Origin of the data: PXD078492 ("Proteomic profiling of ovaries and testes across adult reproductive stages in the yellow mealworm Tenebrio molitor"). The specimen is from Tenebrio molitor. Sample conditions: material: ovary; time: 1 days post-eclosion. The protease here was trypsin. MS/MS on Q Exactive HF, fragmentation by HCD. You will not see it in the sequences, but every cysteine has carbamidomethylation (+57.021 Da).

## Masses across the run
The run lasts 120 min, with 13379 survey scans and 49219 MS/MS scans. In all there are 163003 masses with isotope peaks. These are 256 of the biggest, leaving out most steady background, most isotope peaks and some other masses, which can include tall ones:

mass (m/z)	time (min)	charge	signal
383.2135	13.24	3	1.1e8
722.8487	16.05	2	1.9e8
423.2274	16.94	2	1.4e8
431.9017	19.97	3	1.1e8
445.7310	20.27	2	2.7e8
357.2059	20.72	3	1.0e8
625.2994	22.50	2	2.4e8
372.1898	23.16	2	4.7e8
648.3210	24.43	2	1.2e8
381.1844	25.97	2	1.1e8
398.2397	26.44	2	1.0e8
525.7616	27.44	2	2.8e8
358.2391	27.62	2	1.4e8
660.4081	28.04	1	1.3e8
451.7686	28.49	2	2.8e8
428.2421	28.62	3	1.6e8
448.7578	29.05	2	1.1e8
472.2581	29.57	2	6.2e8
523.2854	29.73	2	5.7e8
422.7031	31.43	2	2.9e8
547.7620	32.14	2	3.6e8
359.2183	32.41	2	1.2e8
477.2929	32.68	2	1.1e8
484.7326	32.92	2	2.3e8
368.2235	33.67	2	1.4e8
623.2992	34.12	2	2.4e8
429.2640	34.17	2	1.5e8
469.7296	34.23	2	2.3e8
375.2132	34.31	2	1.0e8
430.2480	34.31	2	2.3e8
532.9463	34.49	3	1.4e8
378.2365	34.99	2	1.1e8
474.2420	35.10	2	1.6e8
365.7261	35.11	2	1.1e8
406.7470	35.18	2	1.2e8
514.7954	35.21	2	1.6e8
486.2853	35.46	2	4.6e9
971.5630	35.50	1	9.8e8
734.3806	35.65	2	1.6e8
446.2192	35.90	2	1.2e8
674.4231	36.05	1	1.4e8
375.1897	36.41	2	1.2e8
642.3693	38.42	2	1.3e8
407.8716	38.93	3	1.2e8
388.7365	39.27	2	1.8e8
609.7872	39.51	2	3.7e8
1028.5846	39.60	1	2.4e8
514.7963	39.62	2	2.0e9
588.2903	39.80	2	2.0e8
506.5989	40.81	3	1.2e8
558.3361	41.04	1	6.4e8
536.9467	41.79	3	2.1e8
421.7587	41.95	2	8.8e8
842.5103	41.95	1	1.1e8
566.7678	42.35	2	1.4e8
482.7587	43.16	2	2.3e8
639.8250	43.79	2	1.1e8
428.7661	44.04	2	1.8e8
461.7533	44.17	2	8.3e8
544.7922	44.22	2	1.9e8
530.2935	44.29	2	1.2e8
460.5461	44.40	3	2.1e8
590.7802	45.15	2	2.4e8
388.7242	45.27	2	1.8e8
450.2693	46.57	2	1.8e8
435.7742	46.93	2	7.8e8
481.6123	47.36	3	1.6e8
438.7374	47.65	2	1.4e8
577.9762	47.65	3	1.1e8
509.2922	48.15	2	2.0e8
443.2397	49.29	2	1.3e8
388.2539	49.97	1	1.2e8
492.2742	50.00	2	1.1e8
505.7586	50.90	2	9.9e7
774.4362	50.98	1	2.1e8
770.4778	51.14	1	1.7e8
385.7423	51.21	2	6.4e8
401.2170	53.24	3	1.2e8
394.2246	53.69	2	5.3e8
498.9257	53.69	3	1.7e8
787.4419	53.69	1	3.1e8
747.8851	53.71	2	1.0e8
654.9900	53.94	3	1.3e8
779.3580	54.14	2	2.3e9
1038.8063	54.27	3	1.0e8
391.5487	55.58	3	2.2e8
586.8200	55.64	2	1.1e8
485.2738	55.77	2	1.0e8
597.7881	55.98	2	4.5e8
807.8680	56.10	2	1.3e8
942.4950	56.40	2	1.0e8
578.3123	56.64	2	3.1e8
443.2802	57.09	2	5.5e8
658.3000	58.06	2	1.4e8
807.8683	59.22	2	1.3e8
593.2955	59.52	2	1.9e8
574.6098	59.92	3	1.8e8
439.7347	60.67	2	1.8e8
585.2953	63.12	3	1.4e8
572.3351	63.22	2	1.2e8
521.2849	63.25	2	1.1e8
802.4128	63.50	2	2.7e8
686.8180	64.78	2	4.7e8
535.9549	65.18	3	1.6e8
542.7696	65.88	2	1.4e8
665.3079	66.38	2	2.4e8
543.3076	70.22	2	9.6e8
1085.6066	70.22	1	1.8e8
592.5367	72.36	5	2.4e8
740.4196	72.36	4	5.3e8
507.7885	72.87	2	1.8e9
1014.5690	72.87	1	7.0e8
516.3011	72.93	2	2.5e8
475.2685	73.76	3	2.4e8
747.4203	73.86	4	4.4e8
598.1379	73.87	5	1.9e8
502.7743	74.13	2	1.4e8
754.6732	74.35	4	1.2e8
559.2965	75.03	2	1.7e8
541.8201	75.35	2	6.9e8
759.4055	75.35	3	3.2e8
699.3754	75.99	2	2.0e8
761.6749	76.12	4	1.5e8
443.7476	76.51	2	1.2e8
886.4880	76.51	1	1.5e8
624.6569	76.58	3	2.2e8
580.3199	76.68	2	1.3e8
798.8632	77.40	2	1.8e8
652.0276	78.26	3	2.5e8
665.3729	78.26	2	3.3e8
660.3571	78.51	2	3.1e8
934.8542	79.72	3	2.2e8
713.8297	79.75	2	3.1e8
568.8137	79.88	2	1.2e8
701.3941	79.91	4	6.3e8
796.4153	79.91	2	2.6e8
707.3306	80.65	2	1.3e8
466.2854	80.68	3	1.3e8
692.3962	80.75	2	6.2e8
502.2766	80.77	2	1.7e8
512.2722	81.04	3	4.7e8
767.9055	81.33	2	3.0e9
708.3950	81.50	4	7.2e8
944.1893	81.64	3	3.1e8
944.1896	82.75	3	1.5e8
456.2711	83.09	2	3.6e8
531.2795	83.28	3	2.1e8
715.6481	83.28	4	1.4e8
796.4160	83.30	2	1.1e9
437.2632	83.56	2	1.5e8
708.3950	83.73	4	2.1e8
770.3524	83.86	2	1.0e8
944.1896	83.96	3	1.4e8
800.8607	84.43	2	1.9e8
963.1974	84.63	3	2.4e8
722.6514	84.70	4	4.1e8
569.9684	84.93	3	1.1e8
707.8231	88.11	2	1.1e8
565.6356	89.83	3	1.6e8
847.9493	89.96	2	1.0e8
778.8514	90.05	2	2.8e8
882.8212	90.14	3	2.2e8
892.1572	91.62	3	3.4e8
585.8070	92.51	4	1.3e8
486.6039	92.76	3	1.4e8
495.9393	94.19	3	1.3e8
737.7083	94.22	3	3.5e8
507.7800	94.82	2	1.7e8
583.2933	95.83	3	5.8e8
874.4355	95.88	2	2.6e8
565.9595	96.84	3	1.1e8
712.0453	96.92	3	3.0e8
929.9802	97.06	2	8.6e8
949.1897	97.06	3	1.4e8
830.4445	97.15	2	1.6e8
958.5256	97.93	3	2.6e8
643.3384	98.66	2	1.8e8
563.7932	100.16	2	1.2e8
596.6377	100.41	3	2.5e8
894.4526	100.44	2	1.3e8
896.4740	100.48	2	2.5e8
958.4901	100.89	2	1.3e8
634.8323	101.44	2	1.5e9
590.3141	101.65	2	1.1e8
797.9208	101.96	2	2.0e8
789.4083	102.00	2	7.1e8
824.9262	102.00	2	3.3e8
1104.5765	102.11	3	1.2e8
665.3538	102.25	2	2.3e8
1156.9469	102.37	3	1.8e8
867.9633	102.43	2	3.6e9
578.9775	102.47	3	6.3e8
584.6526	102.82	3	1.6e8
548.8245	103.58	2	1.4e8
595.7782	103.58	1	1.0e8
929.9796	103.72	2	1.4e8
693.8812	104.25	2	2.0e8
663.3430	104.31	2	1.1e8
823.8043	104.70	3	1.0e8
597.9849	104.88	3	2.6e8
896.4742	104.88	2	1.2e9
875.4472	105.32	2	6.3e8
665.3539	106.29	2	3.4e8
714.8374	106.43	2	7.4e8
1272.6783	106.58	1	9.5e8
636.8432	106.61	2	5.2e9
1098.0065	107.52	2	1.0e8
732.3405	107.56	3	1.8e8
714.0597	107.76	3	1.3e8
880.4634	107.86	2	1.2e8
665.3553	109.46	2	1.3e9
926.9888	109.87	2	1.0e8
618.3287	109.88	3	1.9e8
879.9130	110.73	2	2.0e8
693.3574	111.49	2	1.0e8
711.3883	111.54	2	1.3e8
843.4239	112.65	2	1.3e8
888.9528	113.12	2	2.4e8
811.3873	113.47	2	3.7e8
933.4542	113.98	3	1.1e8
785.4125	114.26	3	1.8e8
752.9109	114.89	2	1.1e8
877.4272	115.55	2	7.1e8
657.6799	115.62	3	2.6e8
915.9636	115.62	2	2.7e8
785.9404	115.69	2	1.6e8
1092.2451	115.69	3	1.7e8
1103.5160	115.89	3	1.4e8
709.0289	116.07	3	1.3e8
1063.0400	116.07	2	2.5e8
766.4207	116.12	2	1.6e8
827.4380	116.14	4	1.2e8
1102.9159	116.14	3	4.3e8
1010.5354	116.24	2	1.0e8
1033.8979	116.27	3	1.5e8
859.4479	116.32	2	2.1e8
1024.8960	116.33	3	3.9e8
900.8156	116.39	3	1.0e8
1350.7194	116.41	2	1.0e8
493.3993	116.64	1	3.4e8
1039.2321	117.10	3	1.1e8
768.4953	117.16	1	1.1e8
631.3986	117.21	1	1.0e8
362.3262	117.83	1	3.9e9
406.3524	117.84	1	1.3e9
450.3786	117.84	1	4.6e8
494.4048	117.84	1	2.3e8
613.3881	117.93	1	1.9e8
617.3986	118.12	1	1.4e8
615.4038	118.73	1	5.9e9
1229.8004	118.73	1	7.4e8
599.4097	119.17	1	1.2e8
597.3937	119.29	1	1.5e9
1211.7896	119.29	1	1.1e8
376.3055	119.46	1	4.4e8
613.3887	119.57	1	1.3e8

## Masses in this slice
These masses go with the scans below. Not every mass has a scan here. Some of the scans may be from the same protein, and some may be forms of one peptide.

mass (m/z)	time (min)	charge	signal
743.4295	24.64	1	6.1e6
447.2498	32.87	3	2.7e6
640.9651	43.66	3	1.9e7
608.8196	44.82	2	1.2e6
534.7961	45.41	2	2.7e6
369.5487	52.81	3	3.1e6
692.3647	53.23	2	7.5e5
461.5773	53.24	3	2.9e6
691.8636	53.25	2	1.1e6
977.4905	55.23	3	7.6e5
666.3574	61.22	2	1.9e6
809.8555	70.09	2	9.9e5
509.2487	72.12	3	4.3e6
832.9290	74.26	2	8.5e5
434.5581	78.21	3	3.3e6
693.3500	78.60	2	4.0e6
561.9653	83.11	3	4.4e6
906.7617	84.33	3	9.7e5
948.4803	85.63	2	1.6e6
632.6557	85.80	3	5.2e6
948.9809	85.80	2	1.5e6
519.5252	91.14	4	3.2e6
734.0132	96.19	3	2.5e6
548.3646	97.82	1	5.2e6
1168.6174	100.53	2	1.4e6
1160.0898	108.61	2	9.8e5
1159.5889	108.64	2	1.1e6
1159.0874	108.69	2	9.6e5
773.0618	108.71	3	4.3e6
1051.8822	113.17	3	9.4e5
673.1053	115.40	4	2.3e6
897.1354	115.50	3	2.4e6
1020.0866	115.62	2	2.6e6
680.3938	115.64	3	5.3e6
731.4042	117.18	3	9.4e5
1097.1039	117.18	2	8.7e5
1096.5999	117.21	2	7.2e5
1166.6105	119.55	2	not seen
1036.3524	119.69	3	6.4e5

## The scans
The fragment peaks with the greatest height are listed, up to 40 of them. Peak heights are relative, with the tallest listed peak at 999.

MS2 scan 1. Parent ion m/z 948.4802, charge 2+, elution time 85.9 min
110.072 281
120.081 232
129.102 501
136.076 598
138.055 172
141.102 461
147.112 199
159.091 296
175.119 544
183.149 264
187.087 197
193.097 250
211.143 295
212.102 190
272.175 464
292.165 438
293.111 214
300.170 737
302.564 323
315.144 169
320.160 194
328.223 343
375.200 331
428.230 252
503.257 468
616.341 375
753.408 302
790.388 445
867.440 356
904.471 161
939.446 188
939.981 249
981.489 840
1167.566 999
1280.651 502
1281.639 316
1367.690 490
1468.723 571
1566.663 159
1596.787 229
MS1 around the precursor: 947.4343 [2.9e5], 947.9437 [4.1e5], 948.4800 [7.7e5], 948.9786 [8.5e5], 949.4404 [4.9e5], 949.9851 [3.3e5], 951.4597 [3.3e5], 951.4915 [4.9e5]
Interpretation: LWQTSLWNNHIQAER (confidence 99%)
Fragment annotation:
| m/z | ion |
|---|---|
| 110.072 | imm(H) |
| 159.091 | imm(W) |
| 175.119 | y1 |
| 272.175 | a2 |
| 300.170 | b2 |
| 315.144 | WQ internal |
| 375.200 | y3 |
| 428.230 | b3 |
| 503.257 | y4 |
| 616.341 | y5 |
| 753.408 | y6 |
| 790.388 | y13-NH3++ |
| 867.440 | y7 |
| 981.489 | y8 |
| 1167.566 | y9 |
| 1280.651 | y10 |
| 1367.690 | y11 |
| 1468.723 | y12 |
| 1596.787 | y13 |

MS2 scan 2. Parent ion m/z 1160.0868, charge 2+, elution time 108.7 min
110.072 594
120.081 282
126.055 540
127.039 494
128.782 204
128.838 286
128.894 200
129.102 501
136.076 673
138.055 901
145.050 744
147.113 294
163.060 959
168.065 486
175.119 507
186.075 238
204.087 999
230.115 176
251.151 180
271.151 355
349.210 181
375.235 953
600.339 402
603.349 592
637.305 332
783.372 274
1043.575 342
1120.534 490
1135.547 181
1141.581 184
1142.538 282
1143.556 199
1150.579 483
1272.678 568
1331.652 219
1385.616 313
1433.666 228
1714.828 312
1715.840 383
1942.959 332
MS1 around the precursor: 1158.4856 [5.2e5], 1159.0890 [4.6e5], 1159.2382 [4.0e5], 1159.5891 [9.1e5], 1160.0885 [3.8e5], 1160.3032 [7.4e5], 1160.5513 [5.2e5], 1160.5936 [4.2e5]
Interpretation: GGRPNILNTFWQQSDLDLSR selected as M+2 (confidence 60%)
Fragment annotation:
| m/z | ion |
|---|---|
| 120.081 | imm(F) |
| 175.119 | y1 |
| 271.151 | b3 |
| 375.235 | y3 |
| 603.349 | y5 |
| 1150.579 | precursor-NH3++ |
| 1714.828 | b15 |
| 1715.840 | b15 isotope |
| 1942.959 | b17 |

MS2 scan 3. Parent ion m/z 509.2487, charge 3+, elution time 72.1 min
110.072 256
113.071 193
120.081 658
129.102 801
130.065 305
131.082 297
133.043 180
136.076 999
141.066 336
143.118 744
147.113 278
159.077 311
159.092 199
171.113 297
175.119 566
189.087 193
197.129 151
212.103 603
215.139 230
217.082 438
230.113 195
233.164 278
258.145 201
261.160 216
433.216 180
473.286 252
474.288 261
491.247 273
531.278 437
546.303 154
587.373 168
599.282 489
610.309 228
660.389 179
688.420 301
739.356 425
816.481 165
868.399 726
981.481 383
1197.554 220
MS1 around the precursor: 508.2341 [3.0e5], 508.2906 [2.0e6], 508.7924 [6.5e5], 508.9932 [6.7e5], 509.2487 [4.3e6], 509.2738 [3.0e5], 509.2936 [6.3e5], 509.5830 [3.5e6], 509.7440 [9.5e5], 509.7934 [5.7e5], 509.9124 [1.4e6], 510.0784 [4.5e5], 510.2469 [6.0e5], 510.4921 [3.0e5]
Interpretation: GTAVSEIEECFKR (confidence 99%)
Fragment annotation:
| m/z | ion |
|---|---|
| 120.081 | imm(F) |
| 131.082 | a2 |
| 133.043 | imm(C(cam)) |
| 141.066 | b2-H2O |
| 143.118 | AV-CO internal |
| 159.077 | b2 |
| 171.113 | AV internal |
| 175.119 | y1 |
| 189.087 | SE-CO internal |
| 212.103 | b3-H2O |
| 217.082 | SE internal |
| 230.113 | b3 |
| 258.145 | AVS internal |
| 491.247 | y7++ |
| 599.282 | y9++ |
| 610.309 | y4 |
| 739.356 | y5 |
| 868.399 | y6 |
| 981.481 | y7 |
| 1197.554 | y9 |

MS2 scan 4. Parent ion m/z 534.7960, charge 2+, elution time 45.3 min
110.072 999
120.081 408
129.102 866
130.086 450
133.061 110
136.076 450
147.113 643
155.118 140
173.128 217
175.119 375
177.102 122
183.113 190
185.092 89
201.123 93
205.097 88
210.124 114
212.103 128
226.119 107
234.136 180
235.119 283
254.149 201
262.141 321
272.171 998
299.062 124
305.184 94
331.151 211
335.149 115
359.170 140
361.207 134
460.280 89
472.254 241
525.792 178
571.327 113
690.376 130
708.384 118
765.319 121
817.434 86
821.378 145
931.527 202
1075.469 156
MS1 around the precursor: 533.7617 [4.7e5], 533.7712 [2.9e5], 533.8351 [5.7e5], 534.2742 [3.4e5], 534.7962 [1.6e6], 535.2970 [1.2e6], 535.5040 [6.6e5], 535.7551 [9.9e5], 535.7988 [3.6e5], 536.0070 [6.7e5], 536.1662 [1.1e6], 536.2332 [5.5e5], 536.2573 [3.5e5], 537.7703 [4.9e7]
Interpretation: HPNFLVVDK (confidence 99%)
Fragment annotation:
| m/z | ion |
|---|---|
| 110.072 | imm(H) |
| 120.081 | imm(F) |
| 129.102 | y1-H2O |
| 130.086 | y1-NH3 |
| 147.113 | y1 |
| 212.103 | PN internal |
| 235.119 | b2 |
| 262.141 | y2 |
| 331.151 | b3-H2O |
| 359.170 | PNF internal |
| 361.207 | y3 |
| 460.280 | y4 |
| 472.254 | PNFL internal |
| 525.792 | precursor-H2O++ |
| 571.327 | PNFLV internal |
| 690.376 | b6-H2O |
| 708.384 | b6 |
| 931.527 | y8 |

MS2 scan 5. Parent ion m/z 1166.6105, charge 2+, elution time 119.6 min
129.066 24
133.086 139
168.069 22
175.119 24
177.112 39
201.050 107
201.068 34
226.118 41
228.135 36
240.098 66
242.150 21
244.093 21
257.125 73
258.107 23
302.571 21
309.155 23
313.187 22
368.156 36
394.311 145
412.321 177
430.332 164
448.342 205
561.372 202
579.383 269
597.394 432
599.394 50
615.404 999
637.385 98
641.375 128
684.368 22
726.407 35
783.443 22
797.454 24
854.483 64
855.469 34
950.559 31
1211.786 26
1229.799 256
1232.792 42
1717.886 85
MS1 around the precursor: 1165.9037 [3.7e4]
Interpretation: no confident match

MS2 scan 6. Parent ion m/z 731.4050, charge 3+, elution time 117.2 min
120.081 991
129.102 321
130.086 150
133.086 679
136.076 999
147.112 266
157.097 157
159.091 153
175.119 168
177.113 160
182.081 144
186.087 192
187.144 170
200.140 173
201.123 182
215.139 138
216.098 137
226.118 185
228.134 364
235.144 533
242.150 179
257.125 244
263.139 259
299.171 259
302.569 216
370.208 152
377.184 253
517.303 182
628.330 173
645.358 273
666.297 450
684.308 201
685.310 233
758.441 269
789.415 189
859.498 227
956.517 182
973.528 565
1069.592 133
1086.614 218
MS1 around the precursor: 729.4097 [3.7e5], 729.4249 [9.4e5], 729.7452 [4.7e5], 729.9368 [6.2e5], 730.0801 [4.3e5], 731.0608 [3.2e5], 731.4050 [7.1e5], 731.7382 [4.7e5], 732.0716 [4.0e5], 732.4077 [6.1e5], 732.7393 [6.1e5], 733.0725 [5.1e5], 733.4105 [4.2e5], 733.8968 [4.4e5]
Interpretation: YVNLADLFAVINTLQQLEK (confidence 99%)
Fragment annotation:
| m/z | ion |
|---|---|
| 120.081 | imm(F) |
| 129.102 | y1-H2O |
| 130.086 | y1-NH3 |
| 136.076 | imm(Y) |
| 147.112 | y1 |
| 187.144 | TL-CO internal |
| 200.140 | NL-CO internal |
| 215.139 | TL internal |
| 216.098 | NT internal |
| 228.134 | NL internal |
| 235.144 | a2 |
| 242.150 | LQ internal |
| 257.125 | QQ internal |
| 263.139 | b2 |
| 299.171 | NLA internal |
| 370.208 | LQQ internal |
| 377.184 | b3 |
| 517.303 | y4 |
| 628.330 | y5-NH3 |
| 645.358 | y5 |
| 758.441 | y6 |
| 789.415 | b7 |
| 859.498 | y7 |
| 956.517 | y8-NH3 |
| 973.528 | y8 |
| 1069.592 | y9-NH3 |
| 1086.614 | y9 |

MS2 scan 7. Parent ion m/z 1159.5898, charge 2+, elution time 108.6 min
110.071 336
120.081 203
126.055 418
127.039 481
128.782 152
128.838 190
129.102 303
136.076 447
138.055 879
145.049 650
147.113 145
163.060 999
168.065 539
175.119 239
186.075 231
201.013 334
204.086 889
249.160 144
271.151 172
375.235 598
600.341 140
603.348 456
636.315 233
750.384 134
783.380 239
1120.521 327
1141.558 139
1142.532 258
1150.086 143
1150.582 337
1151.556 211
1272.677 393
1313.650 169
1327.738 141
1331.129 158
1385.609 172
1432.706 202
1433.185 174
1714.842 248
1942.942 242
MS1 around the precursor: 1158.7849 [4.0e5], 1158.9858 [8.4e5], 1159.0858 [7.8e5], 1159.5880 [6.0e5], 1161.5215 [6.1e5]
Interpretation: GGRPNILNTFWQQSDLDLSR selected as M+1 (confidence 60%)
Fragment annotation:
| m/z | ion |
|---|---|
| 120.081 | imm(F) |
| 175.119 | y1 |
| 271.151 | b3 |
| 375.235 | y3 |
| 603.348 | y5 |
| 1150.086 | precursor-H2O++ |
| 1150.582 | precursor-NH3++ |
| 1714.842 | b15 |
| 1942.942 | b17 |

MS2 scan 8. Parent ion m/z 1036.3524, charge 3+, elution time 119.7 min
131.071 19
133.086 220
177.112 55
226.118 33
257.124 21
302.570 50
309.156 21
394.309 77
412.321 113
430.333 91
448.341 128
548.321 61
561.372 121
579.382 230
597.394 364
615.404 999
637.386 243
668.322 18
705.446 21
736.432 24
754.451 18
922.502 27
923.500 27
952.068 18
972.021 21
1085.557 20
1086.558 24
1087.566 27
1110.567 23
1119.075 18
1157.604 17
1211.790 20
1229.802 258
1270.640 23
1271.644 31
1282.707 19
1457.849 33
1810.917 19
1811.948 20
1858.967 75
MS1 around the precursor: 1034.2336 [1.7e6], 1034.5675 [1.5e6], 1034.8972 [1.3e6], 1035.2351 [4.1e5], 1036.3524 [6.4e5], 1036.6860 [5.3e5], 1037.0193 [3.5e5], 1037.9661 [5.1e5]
Interpretation: unidentified

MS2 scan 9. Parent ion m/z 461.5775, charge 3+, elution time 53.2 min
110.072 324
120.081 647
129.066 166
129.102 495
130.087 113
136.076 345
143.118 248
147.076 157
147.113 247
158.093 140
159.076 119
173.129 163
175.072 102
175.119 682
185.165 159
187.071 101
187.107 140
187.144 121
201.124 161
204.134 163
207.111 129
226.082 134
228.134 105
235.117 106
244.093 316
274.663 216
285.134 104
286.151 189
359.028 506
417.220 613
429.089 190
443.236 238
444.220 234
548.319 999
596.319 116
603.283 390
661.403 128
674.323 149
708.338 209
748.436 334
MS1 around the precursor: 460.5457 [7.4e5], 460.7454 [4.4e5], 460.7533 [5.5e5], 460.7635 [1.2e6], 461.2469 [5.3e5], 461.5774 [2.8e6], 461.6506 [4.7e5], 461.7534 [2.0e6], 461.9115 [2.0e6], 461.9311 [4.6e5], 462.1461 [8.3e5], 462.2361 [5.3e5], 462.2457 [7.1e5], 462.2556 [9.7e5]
Interpretation: TPHFLLAGEGANR (confidence 90%)
Fragment annotation:
| m/z | ion |
|---|---|
| 110.072 | imm(H) |
| 120.081 | imm(F) |
| 158.093 | y1-NH3 |
| 175.119 | y1 |
| 226.082 | GEG-H2O internal |
| 244.093 | GEG internal |
| 417.220 | y4 |
| 596.319 | b5 |
| 603.283 | y6 |
| 674.323 | y7 |

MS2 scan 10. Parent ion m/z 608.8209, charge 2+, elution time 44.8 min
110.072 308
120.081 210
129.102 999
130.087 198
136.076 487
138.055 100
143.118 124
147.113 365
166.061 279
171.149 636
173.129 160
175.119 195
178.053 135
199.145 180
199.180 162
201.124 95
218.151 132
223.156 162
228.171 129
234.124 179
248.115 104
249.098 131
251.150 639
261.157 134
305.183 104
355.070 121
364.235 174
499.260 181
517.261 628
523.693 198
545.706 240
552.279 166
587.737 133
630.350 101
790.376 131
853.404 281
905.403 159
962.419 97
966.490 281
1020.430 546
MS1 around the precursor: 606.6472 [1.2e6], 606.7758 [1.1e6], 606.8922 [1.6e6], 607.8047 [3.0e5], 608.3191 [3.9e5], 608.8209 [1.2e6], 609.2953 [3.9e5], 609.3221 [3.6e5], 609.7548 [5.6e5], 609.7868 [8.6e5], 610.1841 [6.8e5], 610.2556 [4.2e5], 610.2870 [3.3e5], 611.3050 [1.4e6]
Interpretation: IHISASEAFNK (confidence 99%)
Fragment annotation:
| m/z | ion |
|---|---|
| 110.072 | imm(H) |
| 120.081 | imm(F) |
| 129.102 | y1-H2O |
| 130.087 | y1-NH3 |
| 147.113 | y1 |
| 223.156 | a2 |
| 251.150 | b2 |
| 261.157 | y2 |
| 364.235 | b3 |
| 552.279 | y10++ |
| 853.404 | y8 |
| 966.490 | y9 |
Probable co-eluting peptide: VVDDCLPDSAK, 2+, precursor 609.79. Ions: b2 199.145, y2 218.151, y3 305.183, y5 517.261, y6 630.350, y7 790.376, y8 905.403, y9 1020.430

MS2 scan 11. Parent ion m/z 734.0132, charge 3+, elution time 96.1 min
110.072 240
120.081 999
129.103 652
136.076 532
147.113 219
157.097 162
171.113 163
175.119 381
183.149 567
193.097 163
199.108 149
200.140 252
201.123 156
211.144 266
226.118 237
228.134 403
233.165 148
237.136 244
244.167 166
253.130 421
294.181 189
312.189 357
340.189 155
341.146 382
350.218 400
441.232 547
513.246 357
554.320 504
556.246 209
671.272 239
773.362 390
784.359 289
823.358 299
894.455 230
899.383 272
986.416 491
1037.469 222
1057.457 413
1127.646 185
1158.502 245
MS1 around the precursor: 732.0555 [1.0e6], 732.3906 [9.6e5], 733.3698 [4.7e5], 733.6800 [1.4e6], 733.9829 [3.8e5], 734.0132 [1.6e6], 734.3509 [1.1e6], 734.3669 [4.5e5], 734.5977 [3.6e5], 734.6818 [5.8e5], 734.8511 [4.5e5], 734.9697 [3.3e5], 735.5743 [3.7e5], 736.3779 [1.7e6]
Interpretation: TPIEIPQDFTASDLDDEHR selected as M+1 (confidence 99%)
Fragment annotation:
| m/z | ion |
|---|---|
| 110.072 | imm(H) |
| 120.081 | imm(F) |
| 171.113 | a2 |
| 175.119 | y1 |
| 183.149 | PI-CO internal |
| 199.108 | b2 |
| 211.144 | PI internal |
| 226.118 | PQ internal |
| 294.181 | b3-H2O |
| 312.189 | b3 |
| 341.146 | PQD internal |
| 441.232 | b4 |
| 554.320 | b5 |
| 556.246 | y4 |
| 671.272 | y5 |
| 784.359 | y6 |
| 823.358 | y14++ |
| 894.455 | b8 |
| 899.383 | y7 |
| 986.416 | y8 |
| 1057.457 | y9 |
| 1158.502 | y10 |

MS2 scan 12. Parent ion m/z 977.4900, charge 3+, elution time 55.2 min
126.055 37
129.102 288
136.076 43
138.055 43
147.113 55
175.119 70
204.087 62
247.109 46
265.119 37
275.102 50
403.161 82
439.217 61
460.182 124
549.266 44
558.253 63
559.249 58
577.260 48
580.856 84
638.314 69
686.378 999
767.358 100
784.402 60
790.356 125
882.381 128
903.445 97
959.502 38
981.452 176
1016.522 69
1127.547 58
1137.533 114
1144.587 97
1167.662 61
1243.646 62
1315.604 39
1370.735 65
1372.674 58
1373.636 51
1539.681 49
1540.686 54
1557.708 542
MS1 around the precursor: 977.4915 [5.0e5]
Interpretation: none found

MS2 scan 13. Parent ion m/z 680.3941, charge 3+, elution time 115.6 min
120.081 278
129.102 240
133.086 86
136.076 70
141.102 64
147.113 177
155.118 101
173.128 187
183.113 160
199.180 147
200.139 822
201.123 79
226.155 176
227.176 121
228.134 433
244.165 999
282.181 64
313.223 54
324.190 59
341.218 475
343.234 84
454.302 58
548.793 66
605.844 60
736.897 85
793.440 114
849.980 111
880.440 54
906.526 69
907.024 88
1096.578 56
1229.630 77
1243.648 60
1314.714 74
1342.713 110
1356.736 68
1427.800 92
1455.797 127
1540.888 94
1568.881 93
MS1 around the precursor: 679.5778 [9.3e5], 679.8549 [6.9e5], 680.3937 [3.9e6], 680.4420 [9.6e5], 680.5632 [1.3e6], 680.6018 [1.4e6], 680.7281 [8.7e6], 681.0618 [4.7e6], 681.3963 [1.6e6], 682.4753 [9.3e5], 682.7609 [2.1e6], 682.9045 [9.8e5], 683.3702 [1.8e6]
Interpretation: NLLLLFDRPQEPLFVPK (confidence 99%)
Fragment annotation:
| m/z | ion |
|---|---|
| 120.081 | imm(F) |
| 129.102 | y1-H2O |
| 147.113 | y1 |
| 199.180 | LL-CO internal |
| 200.139 | a2 |
| 226.155 | y2-H2O |
| 227.176 | LL internal |
| 228.134 | b2 |
| 244.165 | y2 |
| 313.223 | a3 |
| 324.190 | b3-NH3 |
| 341.218 | b3 |
| 343.234 | y3 |
| 454.302 | b4 |
| 605.844 | b10++ |
| 736.897 | y12++ |
| 793.440 | y13++ |
| 849.980 | y14++ |
| 906.526 | y15++ |
| 907.024 | y15++ isotope |

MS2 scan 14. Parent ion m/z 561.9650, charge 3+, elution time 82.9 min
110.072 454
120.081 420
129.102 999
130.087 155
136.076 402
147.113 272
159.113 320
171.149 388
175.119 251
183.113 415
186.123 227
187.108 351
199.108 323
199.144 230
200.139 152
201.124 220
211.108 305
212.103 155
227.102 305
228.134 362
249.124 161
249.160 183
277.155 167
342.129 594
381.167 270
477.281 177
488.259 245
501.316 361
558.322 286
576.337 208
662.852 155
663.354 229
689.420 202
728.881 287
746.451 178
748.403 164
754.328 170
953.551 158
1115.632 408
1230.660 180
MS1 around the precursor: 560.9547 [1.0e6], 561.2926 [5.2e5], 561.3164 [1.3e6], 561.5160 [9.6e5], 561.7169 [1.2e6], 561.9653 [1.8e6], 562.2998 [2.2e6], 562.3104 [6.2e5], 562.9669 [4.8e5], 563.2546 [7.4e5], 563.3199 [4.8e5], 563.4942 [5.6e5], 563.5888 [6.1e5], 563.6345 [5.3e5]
Interpretation: LNPEDPESLLEATKK (confidence 90%)
Fragment annotation:
| m/z | ion |
|---|---|
| 129.102 | y1-H2O |
| 130.087 | y1-NH3 |
| 147.113 | y1 |
| 200.139 | a2 |
| 211.108 | b2-NH3 |
| 228.134 | b2 |
| 342.129 | PED internal |
| 558.322 | y10++ |
| 576.337 | y5 |
| 689.420 | y6 |
| 728.881 | y13++ |
| 1115.632 | y10 |
| 1230.660 | y11 |

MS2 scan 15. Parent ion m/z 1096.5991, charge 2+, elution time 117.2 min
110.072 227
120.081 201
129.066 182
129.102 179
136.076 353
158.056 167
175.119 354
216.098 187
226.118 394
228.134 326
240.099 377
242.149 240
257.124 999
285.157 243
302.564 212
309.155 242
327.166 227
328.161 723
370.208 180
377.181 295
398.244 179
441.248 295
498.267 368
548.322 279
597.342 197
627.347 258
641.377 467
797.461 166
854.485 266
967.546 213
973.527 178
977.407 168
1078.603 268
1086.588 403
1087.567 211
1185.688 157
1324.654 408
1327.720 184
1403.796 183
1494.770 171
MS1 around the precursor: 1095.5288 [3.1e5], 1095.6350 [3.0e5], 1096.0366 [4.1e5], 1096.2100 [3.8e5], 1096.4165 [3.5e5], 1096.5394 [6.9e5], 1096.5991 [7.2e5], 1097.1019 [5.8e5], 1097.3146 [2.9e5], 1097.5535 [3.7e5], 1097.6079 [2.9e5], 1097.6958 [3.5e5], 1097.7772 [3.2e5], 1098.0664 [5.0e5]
Interpretation: YVNLADLFAVINTLQQLEK (confidence 60%)
Fragment annotation:
| m/z | ion |
|---|---|
| 120.081 | imm(F) |
| 129.102 | y1-H2O |
| 136.076 | imm(Y) |
| 377.181 | b3 |
| 627.347 | y5-H2O |
| 973.527 | y8 |
| 1185.688 | y10 |
| 1403.796 | y12 |

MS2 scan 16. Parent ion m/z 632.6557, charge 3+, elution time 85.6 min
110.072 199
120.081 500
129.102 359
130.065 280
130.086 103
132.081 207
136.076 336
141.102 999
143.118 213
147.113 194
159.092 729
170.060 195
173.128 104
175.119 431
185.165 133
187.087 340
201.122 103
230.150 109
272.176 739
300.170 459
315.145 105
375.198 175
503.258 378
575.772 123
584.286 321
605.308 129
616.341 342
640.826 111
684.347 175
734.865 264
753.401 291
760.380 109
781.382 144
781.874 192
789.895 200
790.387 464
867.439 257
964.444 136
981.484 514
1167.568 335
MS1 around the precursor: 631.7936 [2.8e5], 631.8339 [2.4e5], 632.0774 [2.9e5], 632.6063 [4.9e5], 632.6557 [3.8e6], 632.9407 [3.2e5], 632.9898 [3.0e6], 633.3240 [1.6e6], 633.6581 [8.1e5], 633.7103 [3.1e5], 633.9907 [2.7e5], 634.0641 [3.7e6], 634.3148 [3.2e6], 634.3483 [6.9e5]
The same neutral mass as scan 1, in a different charge state and at about the same time. Shared peaks include that scan's y1, y3, y4, y5, y6, y7, y8 and y9.
Interpretation: LWQTSLWNNHIQAER (confidence 98%)
Fragment annotation:
| m/z | ion |
|---|---|
| 110.072 | imm(H) |
| 159.092 | imm(W) |
| 173.128 | SL-CO internal |
| 175.119 | y1 |
| 201.122 | SL internal |
| 272.176 | a2 |
| 300.170 | b2 |
| 315.145 | WQ internal |
| 375.198 | y3 |
| 503.258 | y4 |
| 575.772 | y9-NH3++ |
| 584.286 | y9++ |
| 616.341 | y5 |
| 640.826 | y10++ |
| 684.347 | y11++ |
| 734.865 | y12++ |
| 753.401 | y6 |
| 789.895 | y13-H2O++ |
| 790.387 | y13-NH3++ |
| 867.439 | y7 |
| 981.484 | y8 |
| 1167.568 | y9 |

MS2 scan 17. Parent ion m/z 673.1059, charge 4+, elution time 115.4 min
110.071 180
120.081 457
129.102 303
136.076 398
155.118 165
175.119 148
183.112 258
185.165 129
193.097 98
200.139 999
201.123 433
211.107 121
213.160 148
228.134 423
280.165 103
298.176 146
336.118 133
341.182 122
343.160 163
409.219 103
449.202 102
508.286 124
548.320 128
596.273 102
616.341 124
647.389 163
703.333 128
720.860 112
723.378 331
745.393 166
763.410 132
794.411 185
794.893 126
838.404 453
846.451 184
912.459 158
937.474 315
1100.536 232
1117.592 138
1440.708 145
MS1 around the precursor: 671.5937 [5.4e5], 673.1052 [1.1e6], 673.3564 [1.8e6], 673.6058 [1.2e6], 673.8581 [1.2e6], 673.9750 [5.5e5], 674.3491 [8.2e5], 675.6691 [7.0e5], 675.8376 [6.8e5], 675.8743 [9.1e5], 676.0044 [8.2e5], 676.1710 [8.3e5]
Interpretation: NLDLPSLIHVFPDKYVDSQVFSR (confidence 99%)
Fragment annotation:
| m/z | ion |
|---|---|
| 110.071 | imm(H) |
| 120.081 | imm(F) |
| 136.076 | imm(Y) |
| 175.119 | y1 |
| 183.112 | SL-H2O internal |
| 200.139 | a2 |
| 201.123 | SL internal |
| 211.107 | b2-NH3 |
| 228.134 | b2 |
| 280.165 | LPS-H2O internal |
| 298.176 | LPS internal |
| 341.182 | PDK internal |
| 343.160 | b3 |
| 409.219 | y3 |
| 508.286 | y4 |
| 548.320 | PSLIH internal |
| 616.341 | b11-H2O++ |
| 647.389 | PSLIHV internal |
| 720.860 | y12++ |
| 723.378 | y6 |
| 745.393 | y19+++ |
| 838.404 | y7 |
| 912.459 | y15++ |
| 937.474 | y8 |
| 1100.536 | y9 |
| 1117.592 | y19++ |
| 1440.708 | y12 |

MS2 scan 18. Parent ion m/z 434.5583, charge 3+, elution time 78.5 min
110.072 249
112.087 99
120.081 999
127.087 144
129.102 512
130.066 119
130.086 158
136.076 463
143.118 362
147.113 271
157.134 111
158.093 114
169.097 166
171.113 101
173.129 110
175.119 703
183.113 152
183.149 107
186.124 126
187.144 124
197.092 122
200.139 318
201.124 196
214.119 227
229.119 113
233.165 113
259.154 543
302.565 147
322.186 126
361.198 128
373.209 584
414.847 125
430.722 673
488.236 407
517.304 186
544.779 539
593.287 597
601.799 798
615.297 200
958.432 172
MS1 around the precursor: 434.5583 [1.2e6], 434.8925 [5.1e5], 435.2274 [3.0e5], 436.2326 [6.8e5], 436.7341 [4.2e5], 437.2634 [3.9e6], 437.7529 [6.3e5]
Interpretation: VNIDDLDRWR (confidence 99%)
Fragment annotation:
| m/z | ion |
|---|---|
| 112.087 | imm(R-NH3) |
| 158.093 | y1-NH3 |
| 175.119 | y1 |
| 186.124 | a2 |
| 197.092 | b2-NH3 |
| 201.124 | ID-CO internal |
| 214.119 | b2 |
| 229.119 | ID internal |
| 259.154 | y3++ |
| 361.198 | y2 |
| 373.209 | y5++ |
| 430.722 | y6++ |
| 488.236 | y7++ |
| 517.304 | y3 |
| 544.779 | y8++ |
| 593.287 | y9-NH3++ |
| 601.799 | y9++ |
| 615.297 | y4-NH3 |
| 958.432 | y7-NH3 |

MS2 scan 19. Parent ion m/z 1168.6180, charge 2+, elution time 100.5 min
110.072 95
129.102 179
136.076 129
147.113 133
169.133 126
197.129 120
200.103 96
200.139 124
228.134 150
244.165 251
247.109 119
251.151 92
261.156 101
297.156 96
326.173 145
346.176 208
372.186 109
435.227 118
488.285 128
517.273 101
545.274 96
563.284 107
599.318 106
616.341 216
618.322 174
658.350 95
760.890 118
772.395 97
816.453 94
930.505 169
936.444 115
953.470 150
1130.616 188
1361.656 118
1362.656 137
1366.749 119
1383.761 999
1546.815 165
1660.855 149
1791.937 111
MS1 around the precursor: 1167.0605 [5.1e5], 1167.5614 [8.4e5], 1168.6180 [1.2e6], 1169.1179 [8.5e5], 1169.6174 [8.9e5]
Interpretation: YTVAQLNYPGVTVNSIQVQNK (confidence 99%)
Fragment annotation:
| m/z | ion |
|---|---|
| 129.102 | y1-H2O |
| 136.076 | imm(Y) |
| 147.113 | y1 |
| 200.103 | AQ internal |
| 200.139 | LN-CO internal |
| 228.134 | LN internal |
| 247.109 | b2-H2O |
| 261.156 | y2 |
| 346.176 | b3-H2O |
| 372.186 | y3-NH3 |
| 435.227 | b4 |
| 488.285 | y4 |
| 545.274 | b5-H2O |
| 563.284 | b5 |
| 599.318 | y5-NH3 |
| 616.341 | y5 |
| 658.350 | b6-H2O |
| 772.395 | b7-H2O |
| 816.453 | y7 |
| 930.505 | y8 |
| 936.444 | b8-NH3 |
| 953.470 | b8 |
| 1130.616 | y10 |
| 1366.749 | y13-NH3 |
| 1383.761 | y13 |
| 1546.815 | y14 |
| 1660.855 | y15 |

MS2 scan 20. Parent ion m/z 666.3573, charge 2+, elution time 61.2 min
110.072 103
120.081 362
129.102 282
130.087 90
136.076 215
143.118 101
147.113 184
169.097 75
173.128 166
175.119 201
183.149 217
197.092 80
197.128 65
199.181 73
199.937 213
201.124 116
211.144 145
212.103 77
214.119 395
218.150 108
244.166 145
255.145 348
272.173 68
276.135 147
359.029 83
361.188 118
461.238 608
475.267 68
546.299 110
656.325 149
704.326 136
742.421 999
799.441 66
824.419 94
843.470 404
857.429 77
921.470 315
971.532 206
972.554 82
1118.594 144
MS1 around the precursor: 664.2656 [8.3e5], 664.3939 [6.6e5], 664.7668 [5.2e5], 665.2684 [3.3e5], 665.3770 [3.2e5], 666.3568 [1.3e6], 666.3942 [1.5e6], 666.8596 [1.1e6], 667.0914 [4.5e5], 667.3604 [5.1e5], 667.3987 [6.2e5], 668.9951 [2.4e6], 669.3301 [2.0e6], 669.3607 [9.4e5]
Interpretation: VNFQTPVAAASAR (confidence 99%)
Fragment annotation:
| m/z | ion |
|---|---|
| 120.081 | imm(F) |
| 175.119 | y1 |
| 197.092 | b2-NH3 |
| 197.128 | PV internal |
| 214.119 | b2 |
| 276.135 | FQ internal |
| 361.188 | b3 |
| 475.267 | y5 |
| 546.299 | y6 |
| 742.421 | y8 |
| 843.470 | y9 |
| 971.532 | y10 |
| 1118.594 | y11 |

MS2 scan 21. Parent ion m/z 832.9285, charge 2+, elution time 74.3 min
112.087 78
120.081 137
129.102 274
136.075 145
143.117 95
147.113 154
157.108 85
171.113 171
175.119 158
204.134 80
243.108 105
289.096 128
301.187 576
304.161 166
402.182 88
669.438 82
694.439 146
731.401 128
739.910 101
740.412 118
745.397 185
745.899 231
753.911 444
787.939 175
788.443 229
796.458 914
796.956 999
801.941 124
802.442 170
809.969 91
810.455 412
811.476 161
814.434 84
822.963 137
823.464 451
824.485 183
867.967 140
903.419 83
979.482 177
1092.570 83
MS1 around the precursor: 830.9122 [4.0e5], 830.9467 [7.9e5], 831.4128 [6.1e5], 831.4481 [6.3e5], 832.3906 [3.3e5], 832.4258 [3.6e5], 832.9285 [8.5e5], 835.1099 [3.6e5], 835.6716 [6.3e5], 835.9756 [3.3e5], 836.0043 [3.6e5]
Interpretation: VAICGAISTYNNVPGK selected as M+1 (confidence 90%)
Fragment annotation:
| m/z | ion |
|---|---|
| 129.102 | y1-H2O |
| 136.075 | imm(Y) |
| 143.117 | a2 |
| 147.113 | y1 |
| 171.113 | b2 |
| 204.134 | y2 |
| 301.187 | y3 |
| 979.482 | y9 |
| 1092.570 | y10 |

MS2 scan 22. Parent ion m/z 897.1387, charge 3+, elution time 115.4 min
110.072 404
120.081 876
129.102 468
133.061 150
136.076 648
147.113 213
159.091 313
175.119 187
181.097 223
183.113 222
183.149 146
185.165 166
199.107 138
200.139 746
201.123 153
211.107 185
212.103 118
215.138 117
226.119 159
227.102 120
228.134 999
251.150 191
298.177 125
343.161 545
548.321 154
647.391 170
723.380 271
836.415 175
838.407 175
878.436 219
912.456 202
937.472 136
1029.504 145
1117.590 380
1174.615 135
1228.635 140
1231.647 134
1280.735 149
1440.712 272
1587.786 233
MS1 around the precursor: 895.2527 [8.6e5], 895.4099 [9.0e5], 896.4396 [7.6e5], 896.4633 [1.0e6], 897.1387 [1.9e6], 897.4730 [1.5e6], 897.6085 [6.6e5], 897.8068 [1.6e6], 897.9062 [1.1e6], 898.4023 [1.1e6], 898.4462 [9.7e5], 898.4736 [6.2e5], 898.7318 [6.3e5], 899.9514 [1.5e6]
Same neutral mass as scan 17, in a different charge state and at about the same time. Shared peaks include that scan's b3, y1, y6, y7, y8, y12, y15++ and y19++.
Interpretation: NLDLPSLIHVFPDKYVDSQVFSR (confidence 99%)
Fragment annotation:
| m/z | ion |
|---|---|
| 110.072 | imm(H) |
| 120.081 | imm(F) |
| 136.076 | imm(Y) |
| 175.119 | y1 |
| 183.113 | SL-H2O internal |
| 200.139 | a2 |
| 201.123 | SL internal |
| 211.107 | b2-NH3 |
| 228.134 | b2 |
| 251.150 | IH internal |
| 298.177 | LPS internal |
| 343.161 | b3 |
| 548.321 | PSLIH internal |
| 647.391 | PSLIHV internal |
| 723.380 | y6 |
| 838.407 | y7 |
| 912.456 | y15++ |
| 937.472 | y8 |
| 1117.590 | y19++ |
| 1228.635 | y10 |
| 1231.647 | y21++ |
| 1440.712 | y12 |
| 1587.786 | y13 |

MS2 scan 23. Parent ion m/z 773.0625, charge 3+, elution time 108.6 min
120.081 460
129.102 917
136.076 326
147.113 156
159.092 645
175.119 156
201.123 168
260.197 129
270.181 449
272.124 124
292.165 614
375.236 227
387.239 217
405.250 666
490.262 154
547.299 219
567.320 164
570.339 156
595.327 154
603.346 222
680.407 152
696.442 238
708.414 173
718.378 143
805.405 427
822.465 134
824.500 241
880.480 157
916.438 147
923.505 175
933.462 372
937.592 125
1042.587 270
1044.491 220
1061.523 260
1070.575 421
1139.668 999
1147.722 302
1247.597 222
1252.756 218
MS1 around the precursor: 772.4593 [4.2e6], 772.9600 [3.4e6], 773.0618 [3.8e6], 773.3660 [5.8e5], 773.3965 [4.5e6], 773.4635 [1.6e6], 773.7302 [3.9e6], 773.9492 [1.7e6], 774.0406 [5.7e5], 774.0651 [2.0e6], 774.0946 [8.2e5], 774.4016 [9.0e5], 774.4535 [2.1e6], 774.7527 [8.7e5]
Interpretation: GGRPNILNTFWQQSDLDLSR (confidence 99%)
Fragment annotation:
| m/z | ion |
|---|---|
| 120.081 | imm(F) |
| 159.092 | imm(W) |
| 175.119 | y1 |
| 201.123 | LS internal |
| 375.236 | y3 |
| 490.262 | y4 |
| 595.327 | b6 |
| 603.346 | y5 |
| 708.414 | b7 |
| 718.378 | y6 |
| 805.405 | y7 |
| 822.465 | b8 |
| 916.438 | y8-NH3 |
| 923.505 | b9 |
| 933.462 | y8 |
| 1044.491 | y9-NH3 |
| 1061.523 | y9 |
| 1070.575 | b10 |
| 1247.597 | y10 |

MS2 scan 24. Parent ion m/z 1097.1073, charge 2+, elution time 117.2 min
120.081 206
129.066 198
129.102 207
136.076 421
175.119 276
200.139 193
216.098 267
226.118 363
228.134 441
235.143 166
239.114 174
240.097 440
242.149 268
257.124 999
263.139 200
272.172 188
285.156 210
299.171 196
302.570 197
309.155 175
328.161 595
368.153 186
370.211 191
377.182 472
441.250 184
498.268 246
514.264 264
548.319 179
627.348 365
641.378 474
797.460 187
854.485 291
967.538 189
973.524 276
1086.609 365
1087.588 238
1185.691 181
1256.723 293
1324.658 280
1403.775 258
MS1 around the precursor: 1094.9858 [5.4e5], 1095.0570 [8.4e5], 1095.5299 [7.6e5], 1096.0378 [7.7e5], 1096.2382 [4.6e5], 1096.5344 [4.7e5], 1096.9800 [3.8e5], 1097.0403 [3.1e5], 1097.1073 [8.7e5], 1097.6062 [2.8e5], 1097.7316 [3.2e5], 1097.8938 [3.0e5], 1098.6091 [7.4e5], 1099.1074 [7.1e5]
Interpretation: YVNLADLFAVINTLQQLEK selected as M+1 (confidence 90%)
Fragment annotation:
| m/z | ion |
|---|---|
| 120.081 | imm(F) |
| 129.102 | y1-H2O |
| 136.076 | imm(Y) |
| 235.143 | a2 |
| 263.139 | b2 |
| 299.171 | NLA internal |
| 370.211 | LQQ internal |
| 377.182 | b3 |
| 627.348 | y5-H2O |
| 973.524 | y8 |
| 1086.609 | y9 |
| 1087.588 | precursor-H2O++ |
| 1185.691 | y10 |
| 1256.723 | y11 |
| 1403.775 | y12 |

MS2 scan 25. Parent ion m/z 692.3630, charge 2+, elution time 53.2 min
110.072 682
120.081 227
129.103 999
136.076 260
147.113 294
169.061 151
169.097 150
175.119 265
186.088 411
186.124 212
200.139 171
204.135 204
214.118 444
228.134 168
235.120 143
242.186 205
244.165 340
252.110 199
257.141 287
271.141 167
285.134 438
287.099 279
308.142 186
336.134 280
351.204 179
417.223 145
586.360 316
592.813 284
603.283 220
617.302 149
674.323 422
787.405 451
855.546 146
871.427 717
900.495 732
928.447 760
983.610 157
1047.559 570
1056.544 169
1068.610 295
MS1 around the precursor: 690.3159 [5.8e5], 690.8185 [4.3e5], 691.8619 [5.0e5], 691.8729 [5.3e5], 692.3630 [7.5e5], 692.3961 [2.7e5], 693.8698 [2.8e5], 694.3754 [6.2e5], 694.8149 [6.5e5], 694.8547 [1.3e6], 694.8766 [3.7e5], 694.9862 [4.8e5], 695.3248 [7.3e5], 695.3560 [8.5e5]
Interpretation: TPHFLLAGEGANR selected as M+1 (confidence 99%)
Fragment annotation:
| m/z | ion |
|---|---|
| 110.072 | imm(H) |
| 120.081 | imm(F) |
| 175.119 | y1 |
| 417.223 | y4 |
| 592.813 | y11++ |
| 603.283 | y6 |
| 674.323 | y7 |
| 787.405 | y8 |
| 900.495 | y9 |
| 1047.559 | y10 |

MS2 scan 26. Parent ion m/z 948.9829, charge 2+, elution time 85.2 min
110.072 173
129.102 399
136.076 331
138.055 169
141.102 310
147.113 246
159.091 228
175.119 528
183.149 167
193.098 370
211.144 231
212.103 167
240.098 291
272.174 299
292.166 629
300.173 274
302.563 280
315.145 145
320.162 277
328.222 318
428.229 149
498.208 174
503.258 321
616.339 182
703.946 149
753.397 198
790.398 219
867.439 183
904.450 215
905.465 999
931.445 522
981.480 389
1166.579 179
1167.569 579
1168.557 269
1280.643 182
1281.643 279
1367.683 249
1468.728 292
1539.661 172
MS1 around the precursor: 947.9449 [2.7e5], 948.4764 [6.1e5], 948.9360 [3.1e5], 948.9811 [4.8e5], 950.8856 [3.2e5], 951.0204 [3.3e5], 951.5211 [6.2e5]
Interpretation: LWQTSLWNNHIQAER selected as M+1 (confidence 99%)
Fragment annotation:
| m/z | ion |
|---|---|
| 110.072 | imm(H) |
| 159.091 | imm(W) |
| 175.119 | y1 |
| 272.174 | a2 |
| 300.173 | b2 |
| 428.229 | b3 |
| 503.258 | y4 |
| 616.339 | y5 |
| 753.397 | y6 |
| 790.398 | y13-NH3++ |
| 867.439 | y7 |
| 981.480 | y8 |
| 1167.569 | y9 |
| 1280.643 | y10 |
| 1281.643 | y10 isotope |
| 1367.683 | y11 |
| 1468.728 | y12 |

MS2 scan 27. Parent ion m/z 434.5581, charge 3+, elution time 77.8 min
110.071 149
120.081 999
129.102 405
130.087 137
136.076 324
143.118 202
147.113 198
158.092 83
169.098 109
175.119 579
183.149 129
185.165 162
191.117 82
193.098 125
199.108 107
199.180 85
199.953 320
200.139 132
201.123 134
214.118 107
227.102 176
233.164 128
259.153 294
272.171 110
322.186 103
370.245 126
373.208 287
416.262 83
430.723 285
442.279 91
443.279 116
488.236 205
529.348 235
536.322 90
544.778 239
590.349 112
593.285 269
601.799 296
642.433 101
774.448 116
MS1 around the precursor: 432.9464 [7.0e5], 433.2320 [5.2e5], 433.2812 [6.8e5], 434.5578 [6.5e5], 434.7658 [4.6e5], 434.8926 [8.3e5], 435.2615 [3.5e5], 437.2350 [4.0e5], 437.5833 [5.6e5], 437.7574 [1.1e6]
The same precursor as scan 18. Shared peaks include scan 18's b2, y1, y3++, y5++, y6++, y7++, y8++ and y9++.
Interpretation: VNIDDLDRWR (confidence 99%)
Fragment annotation:
| m/z | ion |
|---|---|
| 158.092 | y1-NH3 |
| 175.119 | y1 |
| 214.118 | b2 |
| 259.153 | y3++ |
| 373.208 | y5++ |
| 430.723 | y6++ |
| 488.236 | y7++ |
| 544.778 | y8++ |
| 593.285 | y9-NH3++ |
| 601.799 | y9++ |

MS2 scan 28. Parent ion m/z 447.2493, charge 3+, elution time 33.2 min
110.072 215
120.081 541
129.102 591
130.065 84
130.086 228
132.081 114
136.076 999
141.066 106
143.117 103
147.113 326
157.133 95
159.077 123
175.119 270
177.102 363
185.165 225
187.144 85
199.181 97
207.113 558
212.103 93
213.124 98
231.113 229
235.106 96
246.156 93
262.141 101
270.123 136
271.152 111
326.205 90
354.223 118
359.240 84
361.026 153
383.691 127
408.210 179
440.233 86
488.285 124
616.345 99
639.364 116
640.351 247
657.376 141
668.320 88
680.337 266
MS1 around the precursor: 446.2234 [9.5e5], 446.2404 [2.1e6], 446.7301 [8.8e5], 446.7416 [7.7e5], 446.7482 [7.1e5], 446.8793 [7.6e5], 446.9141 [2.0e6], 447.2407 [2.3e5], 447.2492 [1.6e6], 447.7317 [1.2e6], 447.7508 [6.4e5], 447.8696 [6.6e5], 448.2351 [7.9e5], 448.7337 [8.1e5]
Interpretation: NRHPNFLVVDK selected as M+1 (confidence 99%)
Fragment annotation:
| m/z | ion |
|---|---|
| 110.072 | imm(H) |
| 120.081 | imm(F) |
| 129.102 | y1-H2O |
| 130.086 | y1-NH3 |
| 147.113 | y1 |
| 262.141 | y2 |
| 271.152 | b2 |
| 383.691 | b6++ |
| 408.210 | b3 |
| 440.233 | b7++ |

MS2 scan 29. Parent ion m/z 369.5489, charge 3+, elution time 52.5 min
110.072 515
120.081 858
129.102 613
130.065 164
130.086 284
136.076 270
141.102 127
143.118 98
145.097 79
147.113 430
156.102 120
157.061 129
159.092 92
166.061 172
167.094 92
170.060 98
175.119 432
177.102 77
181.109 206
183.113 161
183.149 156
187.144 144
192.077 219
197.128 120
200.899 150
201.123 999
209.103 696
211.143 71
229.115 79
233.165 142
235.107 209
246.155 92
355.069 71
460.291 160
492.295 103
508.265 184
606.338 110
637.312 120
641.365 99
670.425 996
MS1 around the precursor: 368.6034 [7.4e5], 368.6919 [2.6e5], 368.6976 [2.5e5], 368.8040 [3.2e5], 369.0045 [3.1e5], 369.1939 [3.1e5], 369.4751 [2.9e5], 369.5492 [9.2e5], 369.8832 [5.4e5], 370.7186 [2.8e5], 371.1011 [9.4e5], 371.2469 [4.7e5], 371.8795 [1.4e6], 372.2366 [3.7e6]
Interpretation: DIAHPITLAR (confidence 98%)
Fragment annotation:
| m/z | ion |
|---|---|
| 110.072 | imm(H) |
| 175.119 | y1 |
| 201.123 | a2 |
| 229.115 | b2 |
| 246.155 | y2 |
| 460.291 | y4 |
| 670.425 | y6 |

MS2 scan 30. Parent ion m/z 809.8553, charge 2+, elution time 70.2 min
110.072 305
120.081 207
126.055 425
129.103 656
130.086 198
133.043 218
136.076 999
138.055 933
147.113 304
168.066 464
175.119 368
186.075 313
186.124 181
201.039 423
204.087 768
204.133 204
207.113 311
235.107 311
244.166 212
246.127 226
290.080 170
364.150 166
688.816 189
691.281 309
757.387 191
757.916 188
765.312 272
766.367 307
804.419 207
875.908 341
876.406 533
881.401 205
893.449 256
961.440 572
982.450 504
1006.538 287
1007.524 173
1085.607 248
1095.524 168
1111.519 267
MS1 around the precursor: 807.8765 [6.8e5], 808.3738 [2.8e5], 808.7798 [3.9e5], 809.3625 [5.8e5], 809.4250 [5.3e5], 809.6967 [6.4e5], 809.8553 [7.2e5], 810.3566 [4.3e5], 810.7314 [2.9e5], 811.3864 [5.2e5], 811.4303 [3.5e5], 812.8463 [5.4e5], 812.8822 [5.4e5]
Interpretation: YAECITDGFENTAK (confidence 99%)
Fragment annotation:
| m/z | ion |
|---|---|
| 120.081 | imm(F) |
| 129.103 | y1-H2O |
| 130.086 | y1-NH3 |
| 133.043 | imm(C(cam)) |
| 136.076 | imm(Y) |
| 147.113 | y1 |
| 207.113 | a2 |
| 235.107 | b2 |
| 364.150 | b3 |
| 766.367 | y7 |
| 881.401 | y8 |
| 982.450 | y9 |
| 1095.524 | y10 |

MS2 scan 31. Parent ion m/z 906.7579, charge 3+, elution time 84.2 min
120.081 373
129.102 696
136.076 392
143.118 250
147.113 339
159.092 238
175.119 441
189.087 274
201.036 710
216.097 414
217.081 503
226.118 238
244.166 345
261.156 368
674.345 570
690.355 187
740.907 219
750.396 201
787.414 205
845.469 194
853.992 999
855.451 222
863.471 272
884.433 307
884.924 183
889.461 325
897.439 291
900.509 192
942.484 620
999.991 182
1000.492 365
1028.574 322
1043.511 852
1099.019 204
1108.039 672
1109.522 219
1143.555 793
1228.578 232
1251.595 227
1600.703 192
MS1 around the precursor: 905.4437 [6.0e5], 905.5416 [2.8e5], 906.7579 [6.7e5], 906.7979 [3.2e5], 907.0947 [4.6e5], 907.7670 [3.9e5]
Interpretation: SESQAESDSSSIVYQLSYRPEQAR selected as M+1 (confidence 50%); else SESQ[+0.9840]AESDSSSIVYQLSYRPEQAR (confidence 40%)
Fragment annotation (best match):
| m/z | ion |
|---|---|
| 136.076 | imm(Y) |
| 175.119 | y1 |
| 189.087 | a2 |
| 217.081 | b2 |
| 855.451 | y14++ |
| 942.484 | y16++ |
| 999.991 | y17++ |
| 1000.492 | y17++ isotope |
| 1043.511 | y18++ |
| 1108.039 | y19++ |
| 1143.555 | y20++ |

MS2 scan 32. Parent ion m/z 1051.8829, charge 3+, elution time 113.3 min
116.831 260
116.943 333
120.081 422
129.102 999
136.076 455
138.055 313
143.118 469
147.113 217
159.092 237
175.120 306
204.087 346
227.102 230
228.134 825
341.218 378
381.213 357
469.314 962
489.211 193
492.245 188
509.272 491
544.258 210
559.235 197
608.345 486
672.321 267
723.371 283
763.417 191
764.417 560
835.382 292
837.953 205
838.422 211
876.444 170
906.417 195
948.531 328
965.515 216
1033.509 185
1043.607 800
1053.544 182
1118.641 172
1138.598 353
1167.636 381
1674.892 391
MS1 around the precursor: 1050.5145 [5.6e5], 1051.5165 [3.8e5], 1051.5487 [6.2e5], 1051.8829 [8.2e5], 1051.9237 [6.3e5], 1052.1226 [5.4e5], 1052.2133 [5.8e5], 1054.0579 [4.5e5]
Interpretation: GDKTIFDVPNNYLPENYKPIGVQLFNR selected as M+2 (confidence 60%)
Fragment annotation:
| m/z | ion |
|---|---|
| 120.081 | imm(F) |
| 136.076 | imm(Y) |
| 175.120 | y1 |
| 341.218 | VQL internal |
| 489.211 | PNNY internal |
| 837.953 | y14++ |
| 876.444 | b8 |
| 1043.607 | y9 |
| 1138.598 | y19++ |
| 1674.892 | y14 |

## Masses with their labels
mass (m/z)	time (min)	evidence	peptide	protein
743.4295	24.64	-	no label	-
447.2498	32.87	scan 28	NRHPNFLVVDK selected as M+1	V-type proton ATPase subunit F (A0A8J6HSG0)
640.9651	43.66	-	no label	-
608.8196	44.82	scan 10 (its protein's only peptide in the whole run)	IHISASEAFNK	Dynactin subunit 2 (A0A8J6LB12) (rests on one peptide)
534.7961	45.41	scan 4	HPNFLVVDK	V-type proton ATPase subunit F (A0A8J6HSG0)
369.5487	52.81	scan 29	DIAHPITLAR	Uncharacterized protein (A0A8J6HZU3)
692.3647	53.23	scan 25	TPHFLLAGEGANR selected as M+1	Uncharacterized protein (A0A8J6HZU3)
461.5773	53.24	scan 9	TPHFLLAGEGANR	Uncharacterized protein (A0A8J6HZU3)
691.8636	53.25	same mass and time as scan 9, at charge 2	TPHFLLAGEGANR	Uncharacterized protein (A0A8J6HZU3)
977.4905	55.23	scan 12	no label	-
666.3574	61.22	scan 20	VNFQTPVAAASAR	C2H2-type domain-containing protein (A0A8J6H666)
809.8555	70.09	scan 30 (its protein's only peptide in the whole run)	YAECITDGFENTAK	Prostaglandin reductase 1 (A0A8J6HTI6) (rests on one peptide)
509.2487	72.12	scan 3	GTAVSEIEECFKR	V-type proton ATPase subunit F (A0A8J6HSG0)
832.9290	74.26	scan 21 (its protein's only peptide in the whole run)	VAICGAISTYNNVPGK selected as M+1	Prostaglandin reductase 1 (A0A8J6HTI6) (rests on one peptide)
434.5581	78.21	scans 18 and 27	VNIDDLDRWR	C2H2-type domain-containing protein (A0A8J6H666)
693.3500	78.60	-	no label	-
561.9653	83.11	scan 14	LNPEDPESLLEATKK	V-type proton ATPase subunit F (A0A8J6HSG0)
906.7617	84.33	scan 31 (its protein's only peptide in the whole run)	SESQAESDSSSIVYQLSYRPEQAR selected as M+1 (uncertain)	Dynactin subunit 2 (A0A8J6LB12) (rests on one peptide)
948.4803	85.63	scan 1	LWQTSLWNNHIQAER	V-type proton ATPase subunit F (A0A8J6HSG0)
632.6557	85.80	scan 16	LWQTSLWNNHIQAER	V-type proton ATPase subunit F (A0A8J6HSG0)
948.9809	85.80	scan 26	LWQTSLWNNHIQAER selected as M+1	V-type proton ATPase subunit F (A0A8J6HSG0)
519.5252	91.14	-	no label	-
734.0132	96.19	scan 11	TPIEIPQDFTASDLDDEHR selected as M+1	C2H2-type domain-containing protein (A0A8J6H666)
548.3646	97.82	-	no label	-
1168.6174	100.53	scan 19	YTVAQLNYPGVTVNSIQVQNK	C2H2-type domain-containing protein (A0A8J6H666)
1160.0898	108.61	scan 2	GGRPNILNTFWQQSDLDLSR selected as M+2 (uncertain)	C2H2-type domain-containing protein (A0A8J6H666), if the peptide is right
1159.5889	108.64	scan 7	GGRPNILNTFWQQSDLDLSR selected as M+1 (uncertain)	C2H2-type domain-containing protein (A0A8J6H666), if the peptide is right
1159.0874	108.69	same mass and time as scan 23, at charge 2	GGRPNILNTFWQQSDLDLSR	C2H2-type domain-containing protein (A0A8J6H666)
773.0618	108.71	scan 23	GGRPNILNTFWQQSDLDLSR	C2H2-type domain-containing protein (A0A8J6H666)
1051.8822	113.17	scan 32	GDKTIFDVPNNYLPENYKPIGVQLFNR selected as M+2 (uncertain)	C2H2-type domain-containing protein (A0A8J6H666), if the peptide is right
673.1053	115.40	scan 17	NLDLPSLIHVFPDKYVDSQVFSR	C2H2-type domain-containing protein (A0A8J6H666)
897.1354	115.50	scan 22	NLDLPSLIHVFPDKYVDSQVFSR	C2H2-type domain-containing protein (A0A8J6H666)
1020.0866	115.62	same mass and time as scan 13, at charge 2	NLLLLFDRPQEPLFVPK	C2H2-type domain-containing protein (A0A8J6H666)
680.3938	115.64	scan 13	NLLLLFDRPQEPLFVPK	C2H2-type domain-containing protein (A0A8J6H666)
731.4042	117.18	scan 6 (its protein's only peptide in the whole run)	YVNLADLFAVINTLQQLEK	Inositol hexakisphosphate and diphosphoinositol-pentakisphosphate kinase (A0A8J6L4A7) (rests on one peptide)
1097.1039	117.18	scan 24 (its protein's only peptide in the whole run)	YVNLADLFAVINTLQQLEK selected as M+1	Inositol hexakisphosphate and diphosphoinositol-pentakisphosphate kinase (A0A8J6L4A7) (rests on one peptide)
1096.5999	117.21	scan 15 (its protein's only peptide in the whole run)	YVNLADLFAVINTLQQLEK (uncertain)	Inositol hexakisphosphate and diphosphoinositol-pentakisphosphate kinase (A0A8J6L4A7), if the peptide is right (rests on one peptide)
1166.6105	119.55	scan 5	no label	-
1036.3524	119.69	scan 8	no label	-

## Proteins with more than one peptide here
- Scans 1, 3, 4, 14, 16, 26 and 28: 5 peptides of V-type proton ATPase subunit F (GEV33_002803, A0A8J6HSG0). These scans cover residues 77-91, 116-130 and 202-225 of its 290 residues.
- Scans 9, 25 and 29: 2 peptides of Uncharacterized protein (GEV33_000165, A0A8J6HZU3). These scans cover residues 448-457 and 463-475 of its 657 residues.
- Scans 10 and 31: 2 peptides of Dynactin subunit 2 (GEV33_007521, A0A8J6LB12). These scans cover residues 45-55 and 187-210 of its 396 residues.
- Scans 11, 13, 17, 18, 19, 20, 22, 23 and 27: 7 peptides of C2H2-type domain-containing protein (GEV33_014143, A0A8J6H666). These scans cover residues 153-169, 286-308, 322-340, 450-459, 567-607 and 1678-1690 of its 1805 residues. Scans 2, 7 and 32 may belong here too.
- Scans 21 and 30: 2 peptides of Prostaglandin reductase 1 (GEV33_003440, A0A8J6HTI6). These scans cover residues 255-270 and 315-328 of its 562 residues.